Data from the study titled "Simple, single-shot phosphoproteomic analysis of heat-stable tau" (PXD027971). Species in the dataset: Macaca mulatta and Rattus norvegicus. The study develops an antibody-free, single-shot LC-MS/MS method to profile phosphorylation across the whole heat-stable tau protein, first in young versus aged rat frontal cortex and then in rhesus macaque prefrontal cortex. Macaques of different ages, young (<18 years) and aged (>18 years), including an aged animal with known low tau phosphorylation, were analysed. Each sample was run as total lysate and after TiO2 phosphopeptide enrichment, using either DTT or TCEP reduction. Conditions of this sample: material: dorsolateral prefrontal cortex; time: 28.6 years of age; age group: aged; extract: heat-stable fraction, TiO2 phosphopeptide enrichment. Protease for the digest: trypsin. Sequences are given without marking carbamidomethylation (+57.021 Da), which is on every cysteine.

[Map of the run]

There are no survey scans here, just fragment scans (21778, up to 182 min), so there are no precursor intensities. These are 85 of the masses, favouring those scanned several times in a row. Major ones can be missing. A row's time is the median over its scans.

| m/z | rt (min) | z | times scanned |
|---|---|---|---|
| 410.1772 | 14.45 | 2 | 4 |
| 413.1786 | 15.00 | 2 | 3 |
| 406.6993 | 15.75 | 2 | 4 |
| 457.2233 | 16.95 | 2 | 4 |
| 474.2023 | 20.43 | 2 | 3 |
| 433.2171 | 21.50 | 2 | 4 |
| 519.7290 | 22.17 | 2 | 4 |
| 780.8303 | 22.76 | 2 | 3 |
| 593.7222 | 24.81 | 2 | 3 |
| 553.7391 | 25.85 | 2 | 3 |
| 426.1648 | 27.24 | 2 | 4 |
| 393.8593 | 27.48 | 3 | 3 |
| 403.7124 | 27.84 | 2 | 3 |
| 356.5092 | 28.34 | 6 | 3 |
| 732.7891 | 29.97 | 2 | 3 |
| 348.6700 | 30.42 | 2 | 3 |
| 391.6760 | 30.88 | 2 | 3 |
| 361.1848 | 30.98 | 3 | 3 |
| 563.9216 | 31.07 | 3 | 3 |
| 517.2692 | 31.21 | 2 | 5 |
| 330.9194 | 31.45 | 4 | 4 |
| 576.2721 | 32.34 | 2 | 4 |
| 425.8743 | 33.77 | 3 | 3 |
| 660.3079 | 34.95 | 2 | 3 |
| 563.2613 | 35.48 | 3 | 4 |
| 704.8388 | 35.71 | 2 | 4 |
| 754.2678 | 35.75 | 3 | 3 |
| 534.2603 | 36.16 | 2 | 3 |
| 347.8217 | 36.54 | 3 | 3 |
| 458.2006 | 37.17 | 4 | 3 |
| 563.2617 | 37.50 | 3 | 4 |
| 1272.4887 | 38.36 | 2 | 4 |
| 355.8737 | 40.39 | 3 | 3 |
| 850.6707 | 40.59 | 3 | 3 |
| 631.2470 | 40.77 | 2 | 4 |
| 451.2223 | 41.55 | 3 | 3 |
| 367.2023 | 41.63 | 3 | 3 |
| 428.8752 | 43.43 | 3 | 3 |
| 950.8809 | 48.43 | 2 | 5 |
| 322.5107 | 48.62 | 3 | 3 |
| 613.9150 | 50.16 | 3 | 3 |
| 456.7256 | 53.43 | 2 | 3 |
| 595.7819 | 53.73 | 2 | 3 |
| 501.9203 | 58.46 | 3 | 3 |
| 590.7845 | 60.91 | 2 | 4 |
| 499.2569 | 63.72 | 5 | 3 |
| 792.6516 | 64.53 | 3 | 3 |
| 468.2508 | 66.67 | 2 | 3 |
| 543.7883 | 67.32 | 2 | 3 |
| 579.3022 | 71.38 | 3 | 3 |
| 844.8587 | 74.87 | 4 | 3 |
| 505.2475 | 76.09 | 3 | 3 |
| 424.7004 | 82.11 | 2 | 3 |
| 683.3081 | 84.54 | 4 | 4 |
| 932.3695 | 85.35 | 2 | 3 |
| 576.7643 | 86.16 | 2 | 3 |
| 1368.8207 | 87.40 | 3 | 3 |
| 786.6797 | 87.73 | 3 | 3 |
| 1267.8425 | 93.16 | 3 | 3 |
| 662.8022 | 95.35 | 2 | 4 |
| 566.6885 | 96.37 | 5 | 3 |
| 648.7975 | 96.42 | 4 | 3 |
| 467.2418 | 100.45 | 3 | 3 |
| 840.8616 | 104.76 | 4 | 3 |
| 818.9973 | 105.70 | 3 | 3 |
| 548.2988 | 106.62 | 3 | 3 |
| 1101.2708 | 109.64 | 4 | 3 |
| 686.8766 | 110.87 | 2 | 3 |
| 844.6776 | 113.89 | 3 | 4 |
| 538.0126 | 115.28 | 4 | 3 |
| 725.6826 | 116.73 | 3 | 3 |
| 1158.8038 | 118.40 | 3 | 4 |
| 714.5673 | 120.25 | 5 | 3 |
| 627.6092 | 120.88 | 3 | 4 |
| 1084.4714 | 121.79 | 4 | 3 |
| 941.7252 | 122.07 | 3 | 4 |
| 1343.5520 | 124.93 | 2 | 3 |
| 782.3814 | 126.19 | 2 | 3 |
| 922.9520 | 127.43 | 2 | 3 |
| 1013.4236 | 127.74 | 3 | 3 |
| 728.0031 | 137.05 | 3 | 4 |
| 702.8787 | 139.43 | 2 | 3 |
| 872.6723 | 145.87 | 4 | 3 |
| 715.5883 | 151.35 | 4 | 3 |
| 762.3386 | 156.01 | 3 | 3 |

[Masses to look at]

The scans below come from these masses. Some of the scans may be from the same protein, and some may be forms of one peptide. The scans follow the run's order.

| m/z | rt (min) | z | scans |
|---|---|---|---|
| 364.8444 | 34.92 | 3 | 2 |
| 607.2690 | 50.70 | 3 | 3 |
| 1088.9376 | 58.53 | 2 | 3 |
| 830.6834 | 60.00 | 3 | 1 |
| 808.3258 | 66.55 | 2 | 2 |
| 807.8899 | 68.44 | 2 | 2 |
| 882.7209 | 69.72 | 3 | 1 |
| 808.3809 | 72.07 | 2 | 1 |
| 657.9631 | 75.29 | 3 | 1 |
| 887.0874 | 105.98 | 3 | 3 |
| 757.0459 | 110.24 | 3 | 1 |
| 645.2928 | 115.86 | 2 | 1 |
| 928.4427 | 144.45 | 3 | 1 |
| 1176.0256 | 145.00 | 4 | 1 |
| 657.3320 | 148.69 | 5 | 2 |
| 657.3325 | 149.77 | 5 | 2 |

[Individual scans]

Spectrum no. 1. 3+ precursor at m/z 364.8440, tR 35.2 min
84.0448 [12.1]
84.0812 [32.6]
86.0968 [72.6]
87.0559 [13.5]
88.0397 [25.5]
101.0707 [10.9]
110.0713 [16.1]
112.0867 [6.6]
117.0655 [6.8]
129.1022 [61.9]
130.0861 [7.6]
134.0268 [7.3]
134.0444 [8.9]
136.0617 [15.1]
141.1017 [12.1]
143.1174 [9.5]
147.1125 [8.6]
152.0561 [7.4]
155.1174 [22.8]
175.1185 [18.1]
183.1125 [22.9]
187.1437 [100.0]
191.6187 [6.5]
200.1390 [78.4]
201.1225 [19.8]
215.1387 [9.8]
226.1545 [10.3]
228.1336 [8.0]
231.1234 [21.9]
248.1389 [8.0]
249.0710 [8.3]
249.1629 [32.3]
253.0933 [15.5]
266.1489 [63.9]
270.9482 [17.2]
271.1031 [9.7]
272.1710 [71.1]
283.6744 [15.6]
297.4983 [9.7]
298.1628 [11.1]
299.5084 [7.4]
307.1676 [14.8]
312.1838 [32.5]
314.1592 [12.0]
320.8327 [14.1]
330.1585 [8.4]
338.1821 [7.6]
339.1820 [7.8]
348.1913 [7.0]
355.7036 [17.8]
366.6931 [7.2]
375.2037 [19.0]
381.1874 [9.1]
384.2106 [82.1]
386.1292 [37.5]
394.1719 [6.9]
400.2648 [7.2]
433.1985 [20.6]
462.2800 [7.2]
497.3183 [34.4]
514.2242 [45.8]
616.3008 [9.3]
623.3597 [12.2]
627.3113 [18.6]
Assignments: 175.1185 is y1, 272.1710 is y2, 400.2648 is y3, 497.3183 is y4, 249.1629 is y4^2+, 433.1985 is y8^2+, 228.1336 is b2, 283.6744 is y5-H3PO4^2+, 623.3597 is y6-H3PO4, 312.1838 is y6-H3PO4^2+, 355.7036 is y7-H3PO4^2+, 384.2106 is y8-H3PO4^2+, 87.0559 is a1, 200.1390 is a2, 84.0812 is imm K-NH3, 86.0968 is imm L/I, 112.0867 is imm R-NH3
Sequence: NLGSGS(+79.97)PKPR [almost certain, 99%]
Protein: Dihydropyrimidinase-related protein 2 (DPYSL2, A0A1D5Q0K5)

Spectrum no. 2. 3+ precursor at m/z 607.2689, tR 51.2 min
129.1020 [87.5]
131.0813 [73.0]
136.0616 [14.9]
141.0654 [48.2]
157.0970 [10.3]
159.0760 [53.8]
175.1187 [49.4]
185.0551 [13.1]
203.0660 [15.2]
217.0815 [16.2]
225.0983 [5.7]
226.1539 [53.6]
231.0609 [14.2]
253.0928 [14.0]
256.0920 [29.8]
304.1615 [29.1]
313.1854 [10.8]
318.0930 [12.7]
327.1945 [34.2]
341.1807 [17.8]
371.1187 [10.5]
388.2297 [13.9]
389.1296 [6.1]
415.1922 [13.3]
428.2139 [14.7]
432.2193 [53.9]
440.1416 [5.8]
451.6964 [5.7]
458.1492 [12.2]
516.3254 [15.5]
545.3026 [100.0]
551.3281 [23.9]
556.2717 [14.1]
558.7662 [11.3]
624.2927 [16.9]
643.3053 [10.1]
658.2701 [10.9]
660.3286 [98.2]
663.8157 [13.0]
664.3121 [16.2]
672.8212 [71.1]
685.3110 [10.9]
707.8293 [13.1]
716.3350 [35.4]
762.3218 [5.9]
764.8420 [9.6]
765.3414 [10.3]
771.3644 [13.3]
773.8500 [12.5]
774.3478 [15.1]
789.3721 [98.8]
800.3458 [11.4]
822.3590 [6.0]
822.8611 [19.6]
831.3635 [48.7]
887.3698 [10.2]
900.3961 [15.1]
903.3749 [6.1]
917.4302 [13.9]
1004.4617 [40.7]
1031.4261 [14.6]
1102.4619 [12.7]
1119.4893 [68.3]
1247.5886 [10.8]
Assignments: 175.1187 is y1, 304.1615 is y2, 432.2193 is y3, 545.3026 is y4, 660.3286 is y5, 789.3721 is y6, 917.4302 is y7, 1004.4617 is y8, 1119.4893 is y9, 1247.5886 is y10, 624.2927 is y10^2+, 672.8212 is y11^2+, 716.3350 is y12^2+, 773.8500 is y13^2+, 831.3635 is y14^2+, 159.0760 is b2, 389.1296 is b4, 903.3749 is b9, 1031.4261 is b10, 415.1922 is y3-NH3, 643.3053 is y5-NH3, 771.3644 is y6-H2O, 900.3961 is y7-NH3, 1102.4619 is y9-NH3, 663.8157 is y11-H2O^2+, 664.3121 is y11-NH3^2+, 707.8293 is y12-NH3^2+, 764.8420 is y13-H2O^2+, 765.3414 is y13-NH3^2+, 822.3590 is y14-H2O^2+, 141.0654 is b2-H2O, 256.0920 is b3-H2O, 371.1187 is b4-H2O, 458.1492 is b5-H2O, 131.0813 is a2, 185.0551 is internal-DS-H2O, 203.0660 is internal-DS, 217.0815 is internal-TD, 226.1539 is internal-PK, 231.0609 is internal-DD, 313.1854 is internal-SPK, 318.0930 is internal-DDS, 341.1807 is internal-PKD, 428.2139 is internal-DSPK, 556.2717 is internal-PKDSQ, 685.3110 is internal-PKDSQE, 774.3478 is y13^2+ isotope
Sequence: GTDDSPKDSQEDLQER [almost certain, 99%]
Protein: Transcription elongation factor A protein-like 3 (TCEAL3, H9FQJ4)

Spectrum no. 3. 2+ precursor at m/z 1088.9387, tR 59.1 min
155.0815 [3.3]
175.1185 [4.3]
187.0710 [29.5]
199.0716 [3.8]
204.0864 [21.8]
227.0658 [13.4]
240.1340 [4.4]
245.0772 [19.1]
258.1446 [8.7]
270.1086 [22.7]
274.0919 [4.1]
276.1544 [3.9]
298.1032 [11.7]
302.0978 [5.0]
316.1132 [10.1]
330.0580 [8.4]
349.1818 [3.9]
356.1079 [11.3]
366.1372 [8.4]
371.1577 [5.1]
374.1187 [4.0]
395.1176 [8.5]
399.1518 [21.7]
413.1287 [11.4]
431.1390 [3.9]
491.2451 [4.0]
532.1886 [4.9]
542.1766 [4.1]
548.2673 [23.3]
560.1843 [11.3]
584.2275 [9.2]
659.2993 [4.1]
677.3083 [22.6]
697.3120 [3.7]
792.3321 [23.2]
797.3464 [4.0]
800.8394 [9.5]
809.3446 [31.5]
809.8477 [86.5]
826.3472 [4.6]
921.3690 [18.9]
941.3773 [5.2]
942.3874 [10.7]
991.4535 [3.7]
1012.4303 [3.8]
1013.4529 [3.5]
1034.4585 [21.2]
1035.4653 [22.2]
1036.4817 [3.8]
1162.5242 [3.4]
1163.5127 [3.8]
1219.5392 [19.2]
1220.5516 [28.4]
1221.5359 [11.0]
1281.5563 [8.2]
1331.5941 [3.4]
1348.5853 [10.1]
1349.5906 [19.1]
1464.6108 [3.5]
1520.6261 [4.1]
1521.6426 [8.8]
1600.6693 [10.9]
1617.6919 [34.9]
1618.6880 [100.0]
Assignments: 276.1544 is y2, 491.2451 is y4, 548.2673 is y5, 677.3083 is y6, 792.3321 is y7, 921.3690 is y8, 1034.4585 is y9, 1162.5242 is y10, 1219.5392 is y11, 1348.5853 is y12, 1520.6261 is y14, 1617.6919 is y15, 809.3446 is y15^2+, 245.0772 is b2, 374.1187 is b3, 431.1390 is b4, 560.1843 is b5, 258.1446 is y2-H2O, 659.2993 is y6-H2O, 1600.6693 is y15-NH3, 800.8394 is y15-NH3^2+, 227.0658 is b2-H2O, 356.1079 is b3-H2O, 413.1287 is b4-H2O, 542.1766 is b5-H2O, 532.1886 is a5, 270.1086 is internal-PGD, 298.1032 is internal-EGE-H2O, 302.0978 is internal-DEG, 316.1132 is internal-EGE, 399.1518 is internal-EPGD, 584.2275 is internal-PGDEGQ, 1035.4653 is y9 isotope, 1220.5516 is y11 isotope
Sequence: EDEGEPGDEGQLEDEGSQEK [almost certain, 99%]
Protein: Transcription elongation factor A protein-like 3 (TCEAL3, H9FQJ4)

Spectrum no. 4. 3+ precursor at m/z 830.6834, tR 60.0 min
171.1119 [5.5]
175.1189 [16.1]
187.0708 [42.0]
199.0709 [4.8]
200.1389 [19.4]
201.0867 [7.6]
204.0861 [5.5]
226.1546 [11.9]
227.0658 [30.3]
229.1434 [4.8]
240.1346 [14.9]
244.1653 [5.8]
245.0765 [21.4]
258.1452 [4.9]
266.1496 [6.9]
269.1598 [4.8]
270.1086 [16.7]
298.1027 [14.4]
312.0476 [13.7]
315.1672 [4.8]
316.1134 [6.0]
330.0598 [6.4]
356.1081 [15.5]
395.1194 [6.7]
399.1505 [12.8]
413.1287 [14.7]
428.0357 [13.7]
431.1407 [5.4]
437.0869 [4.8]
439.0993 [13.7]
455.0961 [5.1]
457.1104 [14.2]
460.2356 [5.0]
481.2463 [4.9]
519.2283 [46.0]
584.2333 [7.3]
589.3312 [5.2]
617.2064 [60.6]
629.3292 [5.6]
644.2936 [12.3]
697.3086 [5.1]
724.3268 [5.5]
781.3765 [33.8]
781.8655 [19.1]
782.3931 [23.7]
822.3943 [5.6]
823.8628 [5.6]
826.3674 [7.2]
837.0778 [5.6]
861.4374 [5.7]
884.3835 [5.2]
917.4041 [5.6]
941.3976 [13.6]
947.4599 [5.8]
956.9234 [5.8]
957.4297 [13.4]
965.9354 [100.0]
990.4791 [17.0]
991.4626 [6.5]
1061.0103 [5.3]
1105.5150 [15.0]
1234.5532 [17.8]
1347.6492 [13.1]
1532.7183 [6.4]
Relative to scan 3, this peptide measures about 313.17 Da heavier. Recurring here: that scan's b2 and b4. Moved by the same mass: that scan's y2 to 589.3312 (y5 here), y5 to 861.4374 (y8 here), y6 to 990.4791 (y9 here), y7 to 1105.5150 (y10 here), y8 to 1234.5532 (y11 here).
Assignments: 589.3312 is y5, 861.4374 is y8, 990.4791 is y9, 1105.5150 is y10, 1234.5532 is y11, 1347.6492 is y12, 1532.7183 is y14, 917.4041 is y17^2+, 965.9354 is y18^2+, 245.0765 is b2, 431.1407 is b4, 315.1672 is y3-NH3, 956.9234 is y18-H2O^2+, 957.4297 is y18-NH3^2+, 227.0658 is b2-H2O, 356.1081 is b3-H2O, 413.1287 is b4-H2O, 270.1086 is internal-PGD, 298.1027 is internal-EGE-H2O, 316.1134 is internal-EGE, 399.1505 is internal-EPGD, 584.2333 is internal-PGDEGQ
Sequence: EDEGEPGDEGQLEDEGSQEKQGK [almost certain, 99%]
Protein: Transcription elongation factor A protein-like 3 (TCEAL3, H9FQJ4)

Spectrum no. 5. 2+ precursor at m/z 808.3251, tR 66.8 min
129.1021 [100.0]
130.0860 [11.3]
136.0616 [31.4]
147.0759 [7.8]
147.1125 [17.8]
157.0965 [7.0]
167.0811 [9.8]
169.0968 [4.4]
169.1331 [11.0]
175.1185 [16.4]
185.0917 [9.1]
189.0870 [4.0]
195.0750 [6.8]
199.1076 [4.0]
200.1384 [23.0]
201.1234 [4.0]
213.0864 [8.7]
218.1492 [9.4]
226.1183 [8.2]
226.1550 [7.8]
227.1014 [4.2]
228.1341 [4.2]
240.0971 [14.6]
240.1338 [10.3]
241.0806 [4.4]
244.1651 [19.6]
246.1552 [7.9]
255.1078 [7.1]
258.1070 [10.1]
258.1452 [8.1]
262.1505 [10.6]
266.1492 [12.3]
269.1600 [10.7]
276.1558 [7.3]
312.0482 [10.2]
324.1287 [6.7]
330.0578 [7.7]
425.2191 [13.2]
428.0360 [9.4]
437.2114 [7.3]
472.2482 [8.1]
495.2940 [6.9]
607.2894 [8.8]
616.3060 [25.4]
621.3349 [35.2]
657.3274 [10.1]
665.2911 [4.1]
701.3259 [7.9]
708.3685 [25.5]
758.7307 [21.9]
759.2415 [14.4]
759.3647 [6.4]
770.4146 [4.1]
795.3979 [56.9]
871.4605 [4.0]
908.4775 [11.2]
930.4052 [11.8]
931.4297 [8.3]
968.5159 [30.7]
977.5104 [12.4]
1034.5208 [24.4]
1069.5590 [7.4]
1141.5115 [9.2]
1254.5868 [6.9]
Assignments: 175.1185 is y1, 262.1505 is y2, 621.3349 is y5, 708.3685 is y6, 795.3979 is y7, 908.4775 is y8, 189.0870 is b2, 977.5104 is y9-H3PO4, 1034.5208 is y10-H3PO4, 665.2911 is y12-H3PO4^2+, 258.1070 is b3-H3PO4
Sequence: STS(+79.97)QGS(+79.97)ISSPVYSR [highly likely, 95%]
Protein: Actin binding LIM protein 1 (ABLIM1, F6YH36)

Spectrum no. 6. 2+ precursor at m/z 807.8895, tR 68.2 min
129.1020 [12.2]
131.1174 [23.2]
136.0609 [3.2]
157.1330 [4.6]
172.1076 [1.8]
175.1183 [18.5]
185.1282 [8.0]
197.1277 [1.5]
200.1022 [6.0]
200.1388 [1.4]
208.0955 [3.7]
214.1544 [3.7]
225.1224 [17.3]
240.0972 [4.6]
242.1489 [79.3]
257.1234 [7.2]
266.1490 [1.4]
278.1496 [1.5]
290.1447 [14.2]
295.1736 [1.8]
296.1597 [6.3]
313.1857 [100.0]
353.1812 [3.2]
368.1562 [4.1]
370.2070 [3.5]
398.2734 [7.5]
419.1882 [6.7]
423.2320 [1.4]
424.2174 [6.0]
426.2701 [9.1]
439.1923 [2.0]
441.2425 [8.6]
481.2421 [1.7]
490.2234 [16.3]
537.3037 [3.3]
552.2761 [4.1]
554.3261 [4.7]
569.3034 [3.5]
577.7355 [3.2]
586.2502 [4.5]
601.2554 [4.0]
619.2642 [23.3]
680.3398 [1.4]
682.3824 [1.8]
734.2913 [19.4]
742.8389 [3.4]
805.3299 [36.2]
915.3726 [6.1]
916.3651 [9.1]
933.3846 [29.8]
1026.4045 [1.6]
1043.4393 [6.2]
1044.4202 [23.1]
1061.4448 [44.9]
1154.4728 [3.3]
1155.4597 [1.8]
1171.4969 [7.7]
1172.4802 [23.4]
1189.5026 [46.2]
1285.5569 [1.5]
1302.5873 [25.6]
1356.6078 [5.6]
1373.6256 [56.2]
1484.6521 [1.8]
Assignments: 175.1183 is y1, 290.1447 is y2, 419.1882 is y3, 490.2234 is y4, 619.2642 is y5, 734.2913 is y6, 805.3299 is y7, 933.3846 is y8, 1061.4448 is y9, 1189.5026 is y10, 1302.5873 is y11, 1373.6256 is y12, 242.1489 is b2, 313.1857 is b3, 426.2701 is b4, 554.3261 is b5, 682.3824 is b6, 601.2554 is y5-H2O, 915.3726 is y8-H2O, 916.3651 is y8-NH3, 1043.4393 is y9-H2O, 1044.4202 is y9-NH3, 1171.4969 is y10-H2O, 1172.4802 is y10-NH3, 586.2502 is y10-H2O^2+, 1285.5569 is y11-NH3, 1356.6078 is y12-NH3, 1484.6521 is y13-NH3, 225.1224 is b2-NH3, 295.1736 is b3-H2O, 296.1597 is b3-NH3, 537.3037 is b5-NH3, 214.1544 is a2, 398.2734 is a4, 157.1330 is internal-AL-CO, 172.1076 is internal-QA-CO, 185.1282 is internal-AL, 200.1022 is internal-QA, 257.1234 is internal-QQ, 370.2070 is internal-LQQ, 441.2425 is internal-QALQ
Sequence: IQALQQQADEAEDR [almost certain, 99%]
Protein: Tropomyosin alpha-4 chain (A0A5F8APT4)

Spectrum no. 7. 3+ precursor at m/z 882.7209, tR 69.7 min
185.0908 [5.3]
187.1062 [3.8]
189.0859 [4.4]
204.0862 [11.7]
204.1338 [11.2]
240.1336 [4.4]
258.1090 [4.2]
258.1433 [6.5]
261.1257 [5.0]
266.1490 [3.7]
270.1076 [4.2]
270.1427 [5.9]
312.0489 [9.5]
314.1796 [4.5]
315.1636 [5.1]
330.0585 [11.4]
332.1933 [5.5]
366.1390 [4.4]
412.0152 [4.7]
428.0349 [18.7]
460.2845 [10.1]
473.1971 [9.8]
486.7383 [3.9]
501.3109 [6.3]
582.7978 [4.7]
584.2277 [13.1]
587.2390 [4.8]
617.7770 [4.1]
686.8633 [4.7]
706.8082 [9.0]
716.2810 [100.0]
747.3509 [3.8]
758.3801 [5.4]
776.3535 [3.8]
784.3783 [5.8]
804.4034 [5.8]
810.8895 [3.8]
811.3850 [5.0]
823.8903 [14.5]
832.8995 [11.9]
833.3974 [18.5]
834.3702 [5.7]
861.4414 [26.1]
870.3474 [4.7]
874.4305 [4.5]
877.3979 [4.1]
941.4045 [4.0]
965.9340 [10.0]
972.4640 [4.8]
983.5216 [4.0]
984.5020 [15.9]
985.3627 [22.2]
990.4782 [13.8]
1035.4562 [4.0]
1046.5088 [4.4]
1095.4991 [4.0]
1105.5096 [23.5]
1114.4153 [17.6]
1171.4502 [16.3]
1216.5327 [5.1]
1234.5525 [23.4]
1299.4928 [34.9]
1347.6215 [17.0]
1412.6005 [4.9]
Against scan 4, this peptide measures about 156.11 Da heavier. The peaks in common include scan 4's y8, y9, y10, y11, y12 and y18^2+. Moved by the same mass: scan 4's b4 to 587.2390 (b5 here).
Assignments: 204.1338 is y2, 332.1933 is y3, 460.2845 is y4, 861.4414 is y8, 990.4782 is y9, 1105.5096 is y10, 1234.5525 is y11, 617.7770 is y11^2+, 1347.6215 is y12, 965.9340 is y18^2+, 587.2390 is b5, 716.2810 is b6, 870.3474 is b8, 1114.4153 is b10, 1171.4502 is b11, 1299.4928 is b12, 1412.6005 is b13, 706.8082 is b13^2+, 187.1062 is y2-NH3, 314.1796 is y3-H2O, 315.1636 is y3-NH3, 972.4640 is y9-H2O, 486.7383 is y9-H2O^2+, 1216.5327 is y11-H2O, 240.1336 is internal-EK-H2O, 258.1090 is internal-QE, 258.1433 is internal-EK, 270.1076 is internal-PGD, 584.2277 is internal-PGDEGQ
Sequence: REDEGEPGDEGQLEDEGSQEKQGK [almost certain, 99%]
Protein: Transcription elongation factor A protein-like 3 (TCEAL3, H9FQJ4)

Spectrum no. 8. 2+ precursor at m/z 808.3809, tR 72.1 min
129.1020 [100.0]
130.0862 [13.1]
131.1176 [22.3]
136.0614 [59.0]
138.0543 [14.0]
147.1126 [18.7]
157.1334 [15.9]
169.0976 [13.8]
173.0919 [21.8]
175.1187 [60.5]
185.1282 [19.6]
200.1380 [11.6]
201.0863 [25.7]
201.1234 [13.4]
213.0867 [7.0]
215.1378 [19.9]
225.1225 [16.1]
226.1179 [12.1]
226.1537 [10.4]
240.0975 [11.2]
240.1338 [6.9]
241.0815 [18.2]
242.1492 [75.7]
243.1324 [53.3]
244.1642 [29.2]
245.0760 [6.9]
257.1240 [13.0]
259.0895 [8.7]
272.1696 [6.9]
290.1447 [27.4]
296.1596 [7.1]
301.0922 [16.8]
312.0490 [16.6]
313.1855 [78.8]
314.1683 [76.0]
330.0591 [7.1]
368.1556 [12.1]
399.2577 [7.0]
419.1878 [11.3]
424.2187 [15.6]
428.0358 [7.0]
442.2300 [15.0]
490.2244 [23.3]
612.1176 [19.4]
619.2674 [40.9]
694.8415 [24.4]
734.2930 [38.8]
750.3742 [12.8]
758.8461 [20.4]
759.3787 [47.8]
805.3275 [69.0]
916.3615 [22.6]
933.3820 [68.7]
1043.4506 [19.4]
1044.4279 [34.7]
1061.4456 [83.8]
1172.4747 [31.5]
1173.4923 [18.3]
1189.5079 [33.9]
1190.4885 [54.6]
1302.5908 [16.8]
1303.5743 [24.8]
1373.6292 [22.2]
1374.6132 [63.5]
Compared with scan 6, the neutral mass is about 0.98 Da heavier. Recurring here: scan 6's y2, y3, y4, y5, y6, y7, y8 and y9. Shifted by that mass: that scan's y10 to 1190.4885, y11 to 1303.5743, y12 to 1374.6132.
Assignments: 175.1187 is y1, 290.1447 is y2, 419.1878 is y3, 490.2244 is y4, 619.2674 is y5, 734.2930 is y6, 805.3275 is y7, 933.3820 is y8, 1061.4456 is y9, 1190.4885 is y10, 1303.5743 is y11, 1374.6132 is y12, 242.1492 is b2, 313.1855 is b3, 916.3615 is y8-NH3, 1044.4279 is y9-NH3, 1172.4747 is y10-H2O, 225.1225 is b2-NH3, 296.1596 is b3-NH3, 157.1334 is internal-AL-CO, 173.0919 is internal-EA-CO, 185.1282 is internal-AL, 201.0863 is internal-EA, 215.1378 is internal-LQ(+0.98)-CO, 243.1324 is internal-LQ(+0.98), 245.0760 is internal-DE, 257.1240 is internal-QQ, 314.1683 is internal-ALQ(+0.98), 442.2300 is internal-QALQ(+0.98)
Sequence: IQALQ(+0.98)QQADEAEDR [highly likely, 85%]; alternatively IQALQQQADEAEDR selected as M+1 [less likely, 10%]
Protein: Tropomyosin alpha-4 chain (A0A5F8APT4)

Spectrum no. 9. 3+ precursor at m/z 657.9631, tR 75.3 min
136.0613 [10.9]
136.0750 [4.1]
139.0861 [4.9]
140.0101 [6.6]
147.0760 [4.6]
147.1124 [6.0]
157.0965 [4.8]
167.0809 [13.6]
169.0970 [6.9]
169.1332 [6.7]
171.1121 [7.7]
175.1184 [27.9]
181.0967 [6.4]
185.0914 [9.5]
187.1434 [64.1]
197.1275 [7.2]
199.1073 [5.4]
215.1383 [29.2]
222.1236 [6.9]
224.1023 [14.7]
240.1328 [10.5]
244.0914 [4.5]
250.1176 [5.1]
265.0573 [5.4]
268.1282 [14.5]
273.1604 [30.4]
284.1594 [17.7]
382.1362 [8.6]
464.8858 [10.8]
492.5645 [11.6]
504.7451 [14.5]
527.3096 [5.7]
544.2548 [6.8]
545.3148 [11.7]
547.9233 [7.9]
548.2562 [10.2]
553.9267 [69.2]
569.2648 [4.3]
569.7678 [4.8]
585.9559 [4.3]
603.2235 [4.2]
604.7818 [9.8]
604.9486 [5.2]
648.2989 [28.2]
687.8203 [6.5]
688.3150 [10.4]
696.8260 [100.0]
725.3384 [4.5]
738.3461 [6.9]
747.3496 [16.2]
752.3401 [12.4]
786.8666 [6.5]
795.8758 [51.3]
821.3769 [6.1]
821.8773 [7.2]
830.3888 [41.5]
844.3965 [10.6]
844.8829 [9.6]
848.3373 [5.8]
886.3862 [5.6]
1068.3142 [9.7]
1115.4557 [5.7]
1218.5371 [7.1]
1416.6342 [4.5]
Assignments: 175.1184 is y1, 545.3148 is y4, 273.1604 is y4^2+, 504.7451 is y8^2+, 569.2648 is y9^2+, 604.7818 is y10^2+, 648.2989 is y11^2+, 696.8260 is y12^2+, 747.3496 is y13^2+, 795.8758 is y14^2+, 215.1383 is b2, 382.1362 is b3, 687.8203 is y12-H2O^2+, 688.3150 is y12-NH3^2+, 738.3461 is y13-H2O^2+, 786.8666 is y14-H2O^2+, 830.3888 is y15-H3PO4^2+, 197.1275 is b2-H2O, 284.1594 is b3-H3PO4, 187.1434 is a2, 157.0965 is internal-PS-CO, 167.0809 is internal-PS-H2O, 171.1121 is internal-PT-CO, 181.0967 is internal-PT-H2O, 185.0914 is internal-PS, 199.1073 is internal-PT, 244.0914 is internal-QD, 265.0573 is internal-S(+79.97)P, 136.0750 is imm Y, 569.7678 is y9^2+ isotope
Sequence: TLS(+79.97)PTPSAEGYQDVRDR [almost certain, 99%]
Protein: Actin binding LIM protein 1 (ABLIM1, F6YH36)

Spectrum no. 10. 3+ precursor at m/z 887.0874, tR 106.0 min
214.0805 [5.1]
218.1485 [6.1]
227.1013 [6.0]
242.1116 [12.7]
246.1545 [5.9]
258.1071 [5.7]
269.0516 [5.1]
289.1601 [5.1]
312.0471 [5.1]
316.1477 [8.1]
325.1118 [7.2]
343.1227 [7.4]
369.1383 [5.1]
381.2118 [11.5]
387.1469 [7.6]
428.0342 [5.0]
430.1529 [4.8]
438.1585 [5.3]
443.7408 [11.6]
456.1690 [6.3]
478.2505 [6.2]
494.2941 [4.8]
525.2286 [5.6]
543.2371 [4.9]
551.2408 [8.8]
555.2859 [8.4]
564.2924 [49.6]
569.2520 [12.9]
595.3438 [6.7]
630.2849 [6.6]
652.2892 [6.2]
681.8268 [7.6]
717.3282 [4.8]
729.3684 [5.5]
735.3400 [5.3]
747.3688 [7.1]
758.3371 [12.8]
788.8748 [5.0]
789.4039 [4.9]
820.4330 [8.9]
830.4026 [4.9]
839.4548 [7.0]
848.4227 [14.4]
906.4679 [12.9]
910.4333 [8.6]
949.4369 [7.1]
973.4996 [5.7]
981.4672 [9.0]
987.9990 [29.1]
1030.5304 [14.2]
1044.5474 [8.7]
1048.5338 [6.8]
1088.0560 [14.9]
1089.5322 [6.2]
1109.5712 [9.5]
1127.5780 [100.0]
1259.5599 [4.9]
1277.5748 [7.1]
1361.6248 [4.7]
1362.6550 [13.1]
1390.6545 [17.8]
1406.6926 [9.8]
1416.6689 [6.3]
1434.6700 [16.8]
Assignments: 218.1485 is y2, 381.2118 is y3, 494.2941 is y4, 595.3438 is y5, 443.7408 is y8^2+, 973.4996 is y9, 1030.5304 is y10, 1127.5780 is y11, 564.2924 is y11^2+, 906.4679 is y18^2+, 987.9990 is y19^2+, 1044.5474 is y20^2+, 1088.0560 is y21^2+, 269.0516 is b2, 478.2505 is y9-H2O^2+, 1109.5712 is y11-H2O, 555.2859 is y11-H2O^2+, 258.1071 is b3-H3PO4, 387.1469 is b4-H3PO4, 1434.6700 is b14-H3PO4, 242.1116 is internal-PGS
Sequence: TS(+79.97)SESIYSRPGSSIPGSPGHTIYAK [about even, 60%]; alternatively T(+79.97)SSESIYSRPGSSIPGSPGHTIYAK [less likely, 30%]; alternatively TSS(+79.97)ESIYSRPGSSIPGSPGHTIYAK [less likely, 10%]
Protein: Actin binding LIM protein 1 (ABLIM1, F6YH36)

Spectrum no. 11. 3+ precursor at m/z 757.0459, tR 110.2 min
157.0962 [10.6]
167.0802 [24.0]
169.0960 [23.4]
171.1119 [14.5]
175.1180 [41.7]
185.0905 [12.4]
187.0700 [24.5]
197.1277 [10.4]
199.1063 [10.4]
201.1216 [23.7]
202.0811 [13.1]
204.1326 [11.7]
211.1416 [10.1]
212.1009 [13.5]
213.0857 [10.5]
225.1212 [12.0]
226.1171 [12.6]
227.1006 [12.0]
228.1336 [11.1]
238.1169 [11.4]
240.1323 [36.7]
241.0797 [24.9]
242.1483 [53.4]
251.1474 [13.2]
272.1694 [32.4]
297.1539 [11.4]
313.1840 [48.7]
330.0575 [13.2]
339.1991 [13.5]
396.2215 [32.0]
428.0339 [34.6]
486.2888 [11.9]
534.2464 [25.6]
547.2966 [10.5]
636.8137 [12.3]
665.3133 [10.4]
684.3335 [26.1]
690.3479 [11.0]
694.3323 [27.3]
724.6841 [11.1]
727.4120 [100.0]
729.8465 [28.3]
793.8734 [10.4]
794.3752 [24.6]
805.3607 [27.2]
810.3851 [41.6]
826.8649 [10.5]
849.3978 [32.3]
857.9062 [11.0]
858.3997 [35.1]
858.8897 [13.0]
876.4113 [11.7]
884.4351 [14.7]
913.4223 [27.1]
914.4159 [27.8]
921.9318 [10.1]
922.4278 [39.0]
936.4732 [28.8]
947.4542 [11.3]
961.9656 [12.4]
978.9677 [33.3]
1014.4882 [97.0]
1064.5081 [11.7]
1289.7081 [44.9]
Assignments: 175.1180 is y1, 636.8137 is y11^2+, 694.3323 is y12^2+, 729.8465 is y13^2+, 793.8734 is y14^2+, 858.3997 is y15^2+, 922.4278 is y16^2+, 978.9677 is y17^2+, 1014.4882 is y18^2+, 242.1483 is b2, 313.1840 is b3, 849.3978 is y15-H2O^2+, 913.4223 is y16-H2O^2+, 225.1212 is b2-NH3
Sequence: IQALQQ(+0.98)QADEAEDRAQGLQR [about even, 45%]; alternatively IQALQQQ(+0.98)ADEAEDRAQGLQR [less likely, 25%]; alternatively IQALQ(+0.98)QQADEAEDRAQGLQR [less likely, 15%]
Protein: Tropomyosin alpha-4 chain (A0A5F8APT4)

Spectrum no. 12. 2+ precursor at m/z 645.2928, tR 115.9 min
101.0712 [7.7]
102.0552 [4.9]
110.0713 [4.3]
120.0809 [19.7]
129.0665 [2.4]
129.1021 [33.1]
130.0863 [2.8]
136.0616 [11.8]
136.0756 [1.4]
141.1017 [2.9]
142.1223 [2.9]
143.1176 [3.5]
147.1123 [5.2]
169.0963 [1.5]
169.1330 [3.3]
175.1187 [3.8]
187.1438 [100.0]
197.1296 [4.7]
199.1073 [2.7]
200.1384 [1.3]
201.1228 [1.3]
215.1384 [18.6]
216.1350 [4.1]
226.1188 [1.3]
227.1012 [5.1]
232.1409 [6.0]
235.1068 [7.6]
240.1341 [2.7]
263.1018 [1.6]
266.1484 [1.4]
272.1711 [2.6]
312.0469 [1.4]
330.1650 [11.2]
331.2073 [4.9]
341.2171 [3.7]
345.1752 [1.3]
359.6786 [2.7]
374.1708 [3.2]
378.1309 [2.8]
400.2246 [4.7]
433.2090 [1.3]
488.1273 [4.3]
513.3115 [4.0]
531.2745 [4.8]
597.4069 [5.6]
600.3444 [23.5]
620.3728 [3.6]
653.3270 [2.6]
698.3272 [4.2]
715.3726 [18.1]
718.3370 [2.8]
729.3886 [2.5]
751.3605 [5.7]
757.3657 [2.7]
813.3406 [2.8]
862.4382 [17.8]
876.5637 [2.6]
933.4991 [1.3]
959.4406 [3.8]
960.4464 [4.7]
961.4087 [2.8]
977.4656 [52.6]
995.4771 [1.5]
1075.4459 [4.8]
Assignments: 175.1187 is y1, 232.1409 is y2, 331.2073 is y3, 698.3272 is y6, 813.3406 is y7, 1075.4459 is y9, 215.1384 is b2, 330.1650 is b3, 400.2246 is y4-H3PO4, 513.3115 is y5-H3PO4, 600.3444 is y6-H3PO4, 715.3726 is y7-H3PO4, 862.4382 is y8-H3PO4, 977.4656 is y9-H3PO4, 197.1296 is b2-H2O, 187.1438 is a2, 201.1228 is internal-SL, 235.1068 is internal-DF-CO, 263.1018 is internal-DF, 378.1309 is internal-DFD, 120.0809 is imm F
Sequence: TIDFDSLS(+79.97)VGR [almost certain, 98%]
Protein: Dihydropyrimidinase-related protein 2 (DPYSL2, A0A1D5Q0K5)

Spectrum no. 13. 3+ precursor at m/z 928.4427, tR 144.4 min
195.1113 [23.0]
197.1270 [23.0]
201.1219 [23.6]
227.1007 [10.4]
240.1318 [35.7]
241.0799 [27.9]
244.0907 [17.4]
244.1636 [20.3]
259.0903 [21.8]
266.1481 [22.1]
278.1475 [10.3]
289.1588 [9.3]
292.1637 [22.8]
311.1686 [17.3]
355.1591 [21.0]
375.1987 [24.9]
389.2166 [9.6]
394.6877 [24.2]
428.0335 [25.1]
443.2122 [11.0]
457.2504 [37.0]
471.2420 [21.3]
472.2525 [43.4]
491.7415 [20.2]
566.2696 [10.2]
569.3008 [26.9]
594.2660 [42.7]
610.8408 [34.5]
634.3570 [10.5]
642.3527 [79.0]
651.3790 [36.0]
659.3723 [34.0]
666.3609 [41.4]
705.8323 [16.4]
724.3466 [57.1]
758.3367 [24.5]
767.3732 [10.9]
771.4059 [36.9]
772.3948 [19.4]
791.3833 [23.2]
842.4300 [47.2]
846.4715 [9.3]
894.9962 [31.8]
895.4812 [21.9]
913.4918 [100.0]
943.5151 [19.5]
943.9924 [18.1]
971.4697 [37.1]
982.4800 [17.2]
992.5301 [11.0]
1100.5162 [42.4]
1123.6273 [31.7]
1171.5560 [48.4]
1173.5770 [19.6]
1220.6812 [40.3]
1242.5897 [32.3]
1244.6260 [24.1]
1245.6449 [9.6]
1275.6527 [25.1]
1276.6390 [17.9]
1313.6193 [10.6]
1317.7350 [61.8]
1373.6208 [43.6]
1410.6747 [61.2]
Assignments: 642.3527 is y6, 771.4059 is y7, 842.4300 is y8, 971.4697 is y9, 1100.5162 is y10, 1171.5560 is y11, 1242.5897 is y12, 1313.6193 is y13, 1410.6747 is y14, 705.8323 is y14^2+, 471.2420 is b3, 1373.6208 is b11, 724.3466 is b6-H3PO4, 1275.6527 is b11-H3PO4, 240.1318 is internal-PAA, 292.1637 is internal-PPP, 311.1686 is internal-PAAA, 355.1591 is internal-PAEG
Sequence: WQRPSS(+79.97)PPPFLPAAAEEAEPAEGLR [more likely than not, 70%]; alternatively WQRPS(+79.97)SPPPFLPAAAEEAEPAEGLR [less likely, 15%]
Protein: Taperin (TPRN, F7G3I4)

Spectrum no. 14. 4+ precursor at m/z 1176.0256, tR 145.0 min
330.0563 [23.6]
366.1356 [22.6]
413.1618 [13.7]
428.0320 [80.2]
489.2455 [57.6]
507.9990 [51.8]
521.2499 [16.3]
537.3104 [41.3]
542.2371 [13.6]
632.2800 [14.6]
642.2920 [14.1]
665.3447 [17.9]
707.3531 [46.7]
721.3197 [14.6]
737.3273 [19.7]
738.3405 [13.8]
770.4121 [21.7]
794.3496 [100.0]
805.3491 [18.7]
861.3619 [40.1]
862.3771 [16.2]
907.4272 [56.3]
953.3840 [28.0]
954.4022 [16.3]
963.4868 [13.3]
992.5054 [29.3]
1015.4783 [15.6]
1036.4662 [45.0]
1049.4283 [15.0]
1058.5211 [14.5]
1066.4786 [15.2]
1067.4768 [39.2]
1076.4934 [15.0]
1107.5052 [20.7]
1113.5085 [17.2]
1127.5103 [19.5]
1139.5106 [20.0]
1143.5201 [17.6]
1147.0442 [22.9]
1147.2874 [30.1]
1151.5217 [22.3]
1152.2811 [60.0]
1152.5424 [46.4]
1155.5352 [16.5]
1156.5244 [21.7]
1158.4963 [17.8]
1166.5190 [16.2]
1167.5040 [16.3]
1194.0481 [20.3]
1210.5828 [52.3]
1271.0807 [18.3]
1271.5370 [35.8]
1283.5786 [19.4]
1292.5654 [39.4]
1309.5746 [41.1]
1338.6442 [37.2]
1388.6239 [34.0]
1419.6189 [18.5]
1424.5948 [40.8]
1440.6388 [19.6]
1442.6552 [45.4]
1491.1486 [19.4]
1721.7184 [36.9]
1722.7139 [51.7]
Assignments: no assignments
Sequence: none found

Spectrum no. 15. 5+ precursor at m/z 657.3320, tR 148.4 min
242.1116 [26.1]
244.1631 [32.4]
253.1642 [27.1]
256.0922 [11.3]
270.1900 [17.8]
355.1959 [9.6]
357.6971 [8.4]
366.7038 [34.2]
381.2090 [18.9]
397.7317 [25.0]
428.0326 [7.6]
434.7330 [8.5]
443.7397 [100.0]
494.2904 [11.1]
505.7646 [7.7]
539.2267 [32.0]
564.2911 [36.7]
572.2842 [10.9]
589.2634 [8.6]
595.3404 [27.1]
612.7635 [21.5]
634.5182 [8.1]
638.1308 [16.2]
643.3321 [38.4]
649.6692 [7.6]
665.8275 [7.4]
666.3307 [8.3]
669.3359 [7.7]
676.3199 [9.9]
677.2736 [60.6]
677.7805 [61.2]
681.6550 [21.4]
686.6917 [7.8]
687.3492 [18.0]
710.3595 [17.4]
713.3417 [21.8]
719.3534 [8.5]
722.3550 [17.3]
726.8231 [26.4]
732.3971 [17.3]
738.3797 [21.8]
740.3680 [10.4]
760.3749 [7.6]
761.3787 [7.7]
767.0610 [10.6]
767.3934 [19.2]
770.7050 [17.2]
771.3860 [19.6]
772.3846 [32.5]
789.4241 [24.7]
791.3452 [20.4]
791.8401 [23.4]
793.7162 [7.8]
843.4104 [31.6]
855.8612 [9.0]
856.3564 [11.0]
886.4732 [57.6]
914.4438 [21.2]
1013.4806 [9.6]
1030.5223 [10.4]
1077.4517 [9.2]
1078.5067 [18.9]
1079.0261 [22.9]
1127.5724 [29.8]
Assignments: 381.2090 is y3, 494.2904 is y4, 595.3404 is y5, 732.3971 is y6, 366.7038 is y6^2+, 789.4241 is y7, 886.4732 is y8, 443.7397 is y8^2+, 1030.5223 is y10, 1127.5724 is y11, 564.2911 is y11^2+, 270.1900 is b2, 572.2842 is b14^3+, 681.6550 is b18^3+, 1078.5067 is b19^2+, 719.3534 is b19^3+, 770.7050 is b21^3+, 357.6971 is y6-H2O^2+, 772.3846 is y7-NH3, 434.7330 is y8-H2O^2+, 253.1642 is b2-NH3, 397.7317 is b7-H3PO4^2+, 505.7646 is b9-H3PO4^2+, 589.2634 is b10-H2O^2+, 687.3492 is b12-H3PO4^2+, 242.1116 is internal-PGS, 355.1959 is internal-SIPG
Sequence: LRPTRTS(+79.97)SESIYSRPGSSIPGSPGHTIYAK [about even, 40%]; alternatively LRPT(+79.97)RTSSESIYSRPGSSIPGSPGHTIYAK [less likely, 20%]; alternatively LRPTRT(+79.97)SSESIYSRPGSSIPGSPGHTIYAK [less likely, 15%]; alternatively LRPTRTSS(+79.97)ESIYSRPGSSIPGSPGHTIYAK [less likely, 10%]
Protein: Actin binding LIM protein 1 (ABLIM1, F6YH36)

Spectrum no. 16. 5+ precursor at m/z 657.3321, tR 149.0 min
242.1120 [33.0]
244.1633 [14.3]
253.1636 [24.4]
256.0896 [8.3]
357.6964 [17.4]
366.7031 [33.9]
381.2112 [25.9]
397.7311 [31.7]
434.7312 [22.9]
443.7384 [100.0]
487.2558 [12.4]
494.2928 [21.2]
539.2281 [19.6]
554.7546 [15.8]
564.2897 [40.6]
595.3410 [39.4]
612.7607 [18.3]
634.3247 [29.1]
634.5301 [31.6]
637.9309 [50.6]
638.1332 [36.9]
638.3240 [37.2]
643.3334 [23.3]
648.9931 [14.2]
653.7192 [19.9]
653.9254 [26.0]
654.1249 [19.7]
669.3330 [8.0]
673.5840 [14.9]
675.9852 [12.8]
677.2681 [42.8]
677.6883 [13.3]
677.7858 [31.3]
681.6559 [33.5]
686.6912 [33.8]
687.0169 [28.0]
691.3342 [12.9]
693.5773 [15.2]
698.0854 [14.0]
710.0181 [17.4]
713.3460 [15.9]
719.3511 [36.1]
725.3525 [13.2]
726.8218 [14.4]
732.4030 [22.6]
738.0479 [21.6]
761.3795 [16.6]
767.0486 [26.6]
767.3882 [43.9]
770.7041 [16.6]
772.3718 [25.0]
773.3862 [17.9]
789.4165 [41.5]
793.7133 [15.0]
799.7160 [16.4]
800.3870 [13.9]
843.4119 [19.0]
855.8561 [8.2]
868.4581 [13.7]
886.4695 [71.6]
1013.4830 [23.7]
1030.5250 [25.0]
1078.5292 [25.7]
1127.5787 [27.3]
Assignments: 381.2112 is y3, 494.2928 is y4, 595.3410 is y5, 732.4030 is y6, 366.7031 is y6^2+, 789.4165 is y7, 886.4695 is y8, 443.7384 is y8^2+, 487.2558 is y9^2+, 1030.5250 is y10, 1127.5787 is y11, 564.2897 is y11^2+, 554.7546 is b9^2+, 681.6559 is b18^3+, 1078.5292 is b19^2+, 719.3511 is b19^3+, 770.7041 is b21^3+, 799.7160 is b22^3+, 357.6964 is y6-H2O^2+, 868.4581 is y8-H2O, 434.7312 is y8-H2O^2+, 1013.4830 is y10-NH3, 253.1636 is b2-NH3, 397.7311 is b7-H3PO4^2+, 653.7192 is precursor-H2O^5+, 653.9254 is precursor-NH3^5+, 242.1120 is internal-PGS, 669.3330 is internal-PGHTIY, 654.1249 is precursor-NH3^5+ isotope
Sequence: LRPTRTS(+79.97)SESIYSRPGSSIPGSPGHTIYAK [less likely, 35%]; alternatively LRPT(+79.97)RTSSESIYSRPGSSIPGSPGHTIYAK [less likely, 15%]; alternatively LRPTRT(+79.97)SSESIYSRPGSSIPGSPGHTIYAK [less likely, 15%]; alternatively LRPTRTSS(+79.97)ESIYSRPGSSIPGSPGHTIYAK [less likely, 10%]
Protein: Actin binding LIM protein 1 (ABLIM1, F6YH36), if the peptide is right

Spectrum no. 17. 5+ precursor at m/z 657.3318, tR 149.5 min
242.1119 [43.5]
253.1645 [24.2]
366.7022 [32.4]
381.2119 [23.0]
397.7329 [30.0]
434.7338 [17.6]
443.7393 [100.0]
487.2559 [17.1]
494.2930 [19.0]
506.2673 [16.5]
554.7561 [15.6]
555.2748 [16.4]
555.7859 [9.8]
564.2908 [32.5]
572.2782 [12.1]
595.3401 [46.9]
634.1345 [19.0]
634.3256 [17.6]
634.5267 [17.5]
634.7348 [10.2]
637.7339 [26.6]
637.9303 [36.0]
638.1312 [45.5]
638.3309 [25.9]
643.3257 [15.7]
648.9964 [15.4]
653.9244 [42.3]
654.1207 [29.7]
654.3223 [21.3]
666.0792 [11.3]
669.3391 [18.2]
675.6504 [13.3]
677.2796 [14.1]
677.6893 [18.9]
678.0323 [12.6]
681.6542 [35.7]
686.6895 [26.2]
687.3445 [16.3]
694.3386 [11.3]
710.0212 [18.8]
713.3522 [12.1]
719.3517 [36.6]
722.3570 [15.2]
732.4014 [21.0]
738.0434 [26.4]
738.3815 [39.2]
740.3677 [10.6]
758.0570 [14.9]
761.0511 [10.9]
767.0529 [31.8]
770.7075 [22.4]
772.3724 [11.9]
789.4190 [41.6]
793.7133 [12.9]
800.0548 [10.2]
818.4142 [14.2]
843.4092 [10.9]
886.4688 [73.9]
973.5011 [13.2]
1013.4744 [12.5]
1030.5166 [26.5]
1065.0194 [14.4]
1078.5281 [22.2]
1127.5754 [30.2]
Assignments: 381.2119 is y3, 494.2930 is y4, 595.3401 is y5, 732.4014 is y6, 366.7022 is y6^2+, 789.4190 is y7, 886.4688 is y8, 443.7393 is y8^2+, 973.5011 is y9, 487.2559 is y9^2+, 1030.5166 is y10, 1127.5754 is y11, 564.2908 is y11^2+, 554.7561 is b9^2+, 572.2782 is b14^3+, 681.6542 is b18^3+, 1078.5281 is b19^2+, 719.3517 is b19^3+, 770.7075 is b21^3+, 434.7338 is y8-H2O^2+, 253.1645 is b2-NH3, 397.7329 is b7-H3PO4^2+, 1013.4744 is b18-NH3^2+, 637.7339 is precursor-H3PO4^5+, 653.9244 is precursor-NH3^5+, 242.1119 is internal-PGS, 506.2673 is internal-PGHTI, 637.9303 is precursor-H3PO4^5+ isotope, 638.1312 is precursor-H3PO4^5+ 2nd isotope, 638.3309 is precursor-H3PO4^5+ 3rd isotope, 654.1207 is precursor-NH3^5+ isotope, 654.3223 is precursor-NH3^5+ 2nd isotope
Sequence: LRPTRTS(+79.97)SESIYSRPGSSIPGSPGHTIYAK [less likely, 35%]; alternatively LRPT(+79.97)RTSSESIYSRPGSSIPGSPGHTIYAK [less likely, 20%]; alternatively LRPTRT(+79.97)SSESIYSRPGSSIPGSPGHTIYAK [less likely, 15%]; alternatively LRPTRTSS(+79.97)ESIYSRPGSSIPGSPGHTIYAK [less likely, 10%]
Protein: Actin binding LIM protein 1 (ABLIM1, F6YH36)

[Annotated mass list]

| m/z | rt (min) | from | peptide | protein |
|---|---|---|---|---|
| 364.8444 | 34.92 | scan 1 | NLGSGS(+79.97)PKPR | DPYSL2 |
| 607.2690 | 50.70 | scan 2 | GTDDSPKDSQEDLQER | TCEAL3 |
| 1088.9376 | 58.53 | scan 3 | EDEGEPGDEGQLEDEGSQEK | TCEAL3 |
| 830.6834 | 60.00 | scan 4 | EDEGEPGDEGQLEDEGSQEKQGK | TCEAL3 |
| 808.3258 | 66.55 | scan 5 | STS(+79.97)QGS(+79.97)ISSPVYSR | ABLIM1 |
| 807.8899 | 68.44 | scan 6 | IQALQQQADEAEDR | Tropomyosin alpha-4 chain (A0A5F8APT4) |
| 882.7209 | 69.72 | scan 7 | REDEGEPGDEGQLEDEGSQEKQGK | TCEAL3 |
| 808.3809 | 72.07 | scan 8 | IQALQ(+0.98)QQADEAEDR (modification uncertain) | Tropomyosin alpha-4 chain (A0A5F8APT4) |
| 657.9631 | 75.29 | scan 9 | TLS(+79.97)PTPSAEGYQDVRDR | ABLIM1 |
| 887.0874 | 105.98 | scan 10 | TS(+79.97)SESIYSRPGSSIPGSPGHTIYAK (site uncertain) | ABLIM1 |
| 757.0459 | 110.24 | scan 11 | IQALQQ(+0.98)QADEAEDRAQGLQR (site uncertain) | Tropomyosin alpha-4 chain (A0A5F8APT4) |
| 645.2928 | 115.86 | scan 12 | TIDFDSLS(+79.97)VGR | DPYSL2 |
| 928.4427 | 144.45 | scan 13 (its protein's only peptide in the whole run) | WQRPSS(+79.97)PPPFLPAAAEEAEPAEGLR (site uncertain) | TPRN (rests on one peptide) |
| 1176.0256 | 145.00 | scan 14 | not assigned | - |
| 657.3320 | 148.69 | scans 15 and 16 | LRPTRTS(+79.97)SESIYSRPGSSIPGSPGHTIYAK (site uncertain) | ABLIM1 |
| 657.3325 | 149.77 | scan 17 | LRPTRTS(+79.97)SESIYSRPGSSIPGSPGHTIYAK (site uncertain) | ABLIM1 |

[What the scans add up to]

- Scans 1 and 12: 2 peptides of Dihydropyrimidinase-related protein 2 (DPYSL2, A0A1D5Q0K5). These scans cover residues 22-31 and 49-59 of its 681 residues.
- Scans 2, 3, 4 and 7: 4 peptides of Transcription elongation factor A protein-like 3 (TCEAL3, H9FQJ4). These scans cover residues 48-71 and 117-132 of its 200 residues.
- Scans 5, 9, 10, 15 and 17: 4 peptides of Actin binding LIM protein 1 (ABLIM1, F6YH36). These scans cover residues 346-375, 429-445 and 450-463 of its 778 residues. Scan 16 may belong here too.
- Scans 6, 8 and 11: 2 peptides of Tropomyosin alpha-4 chain (A0A5F8APT4). These scans cover residues 14-33 of its 247 residues.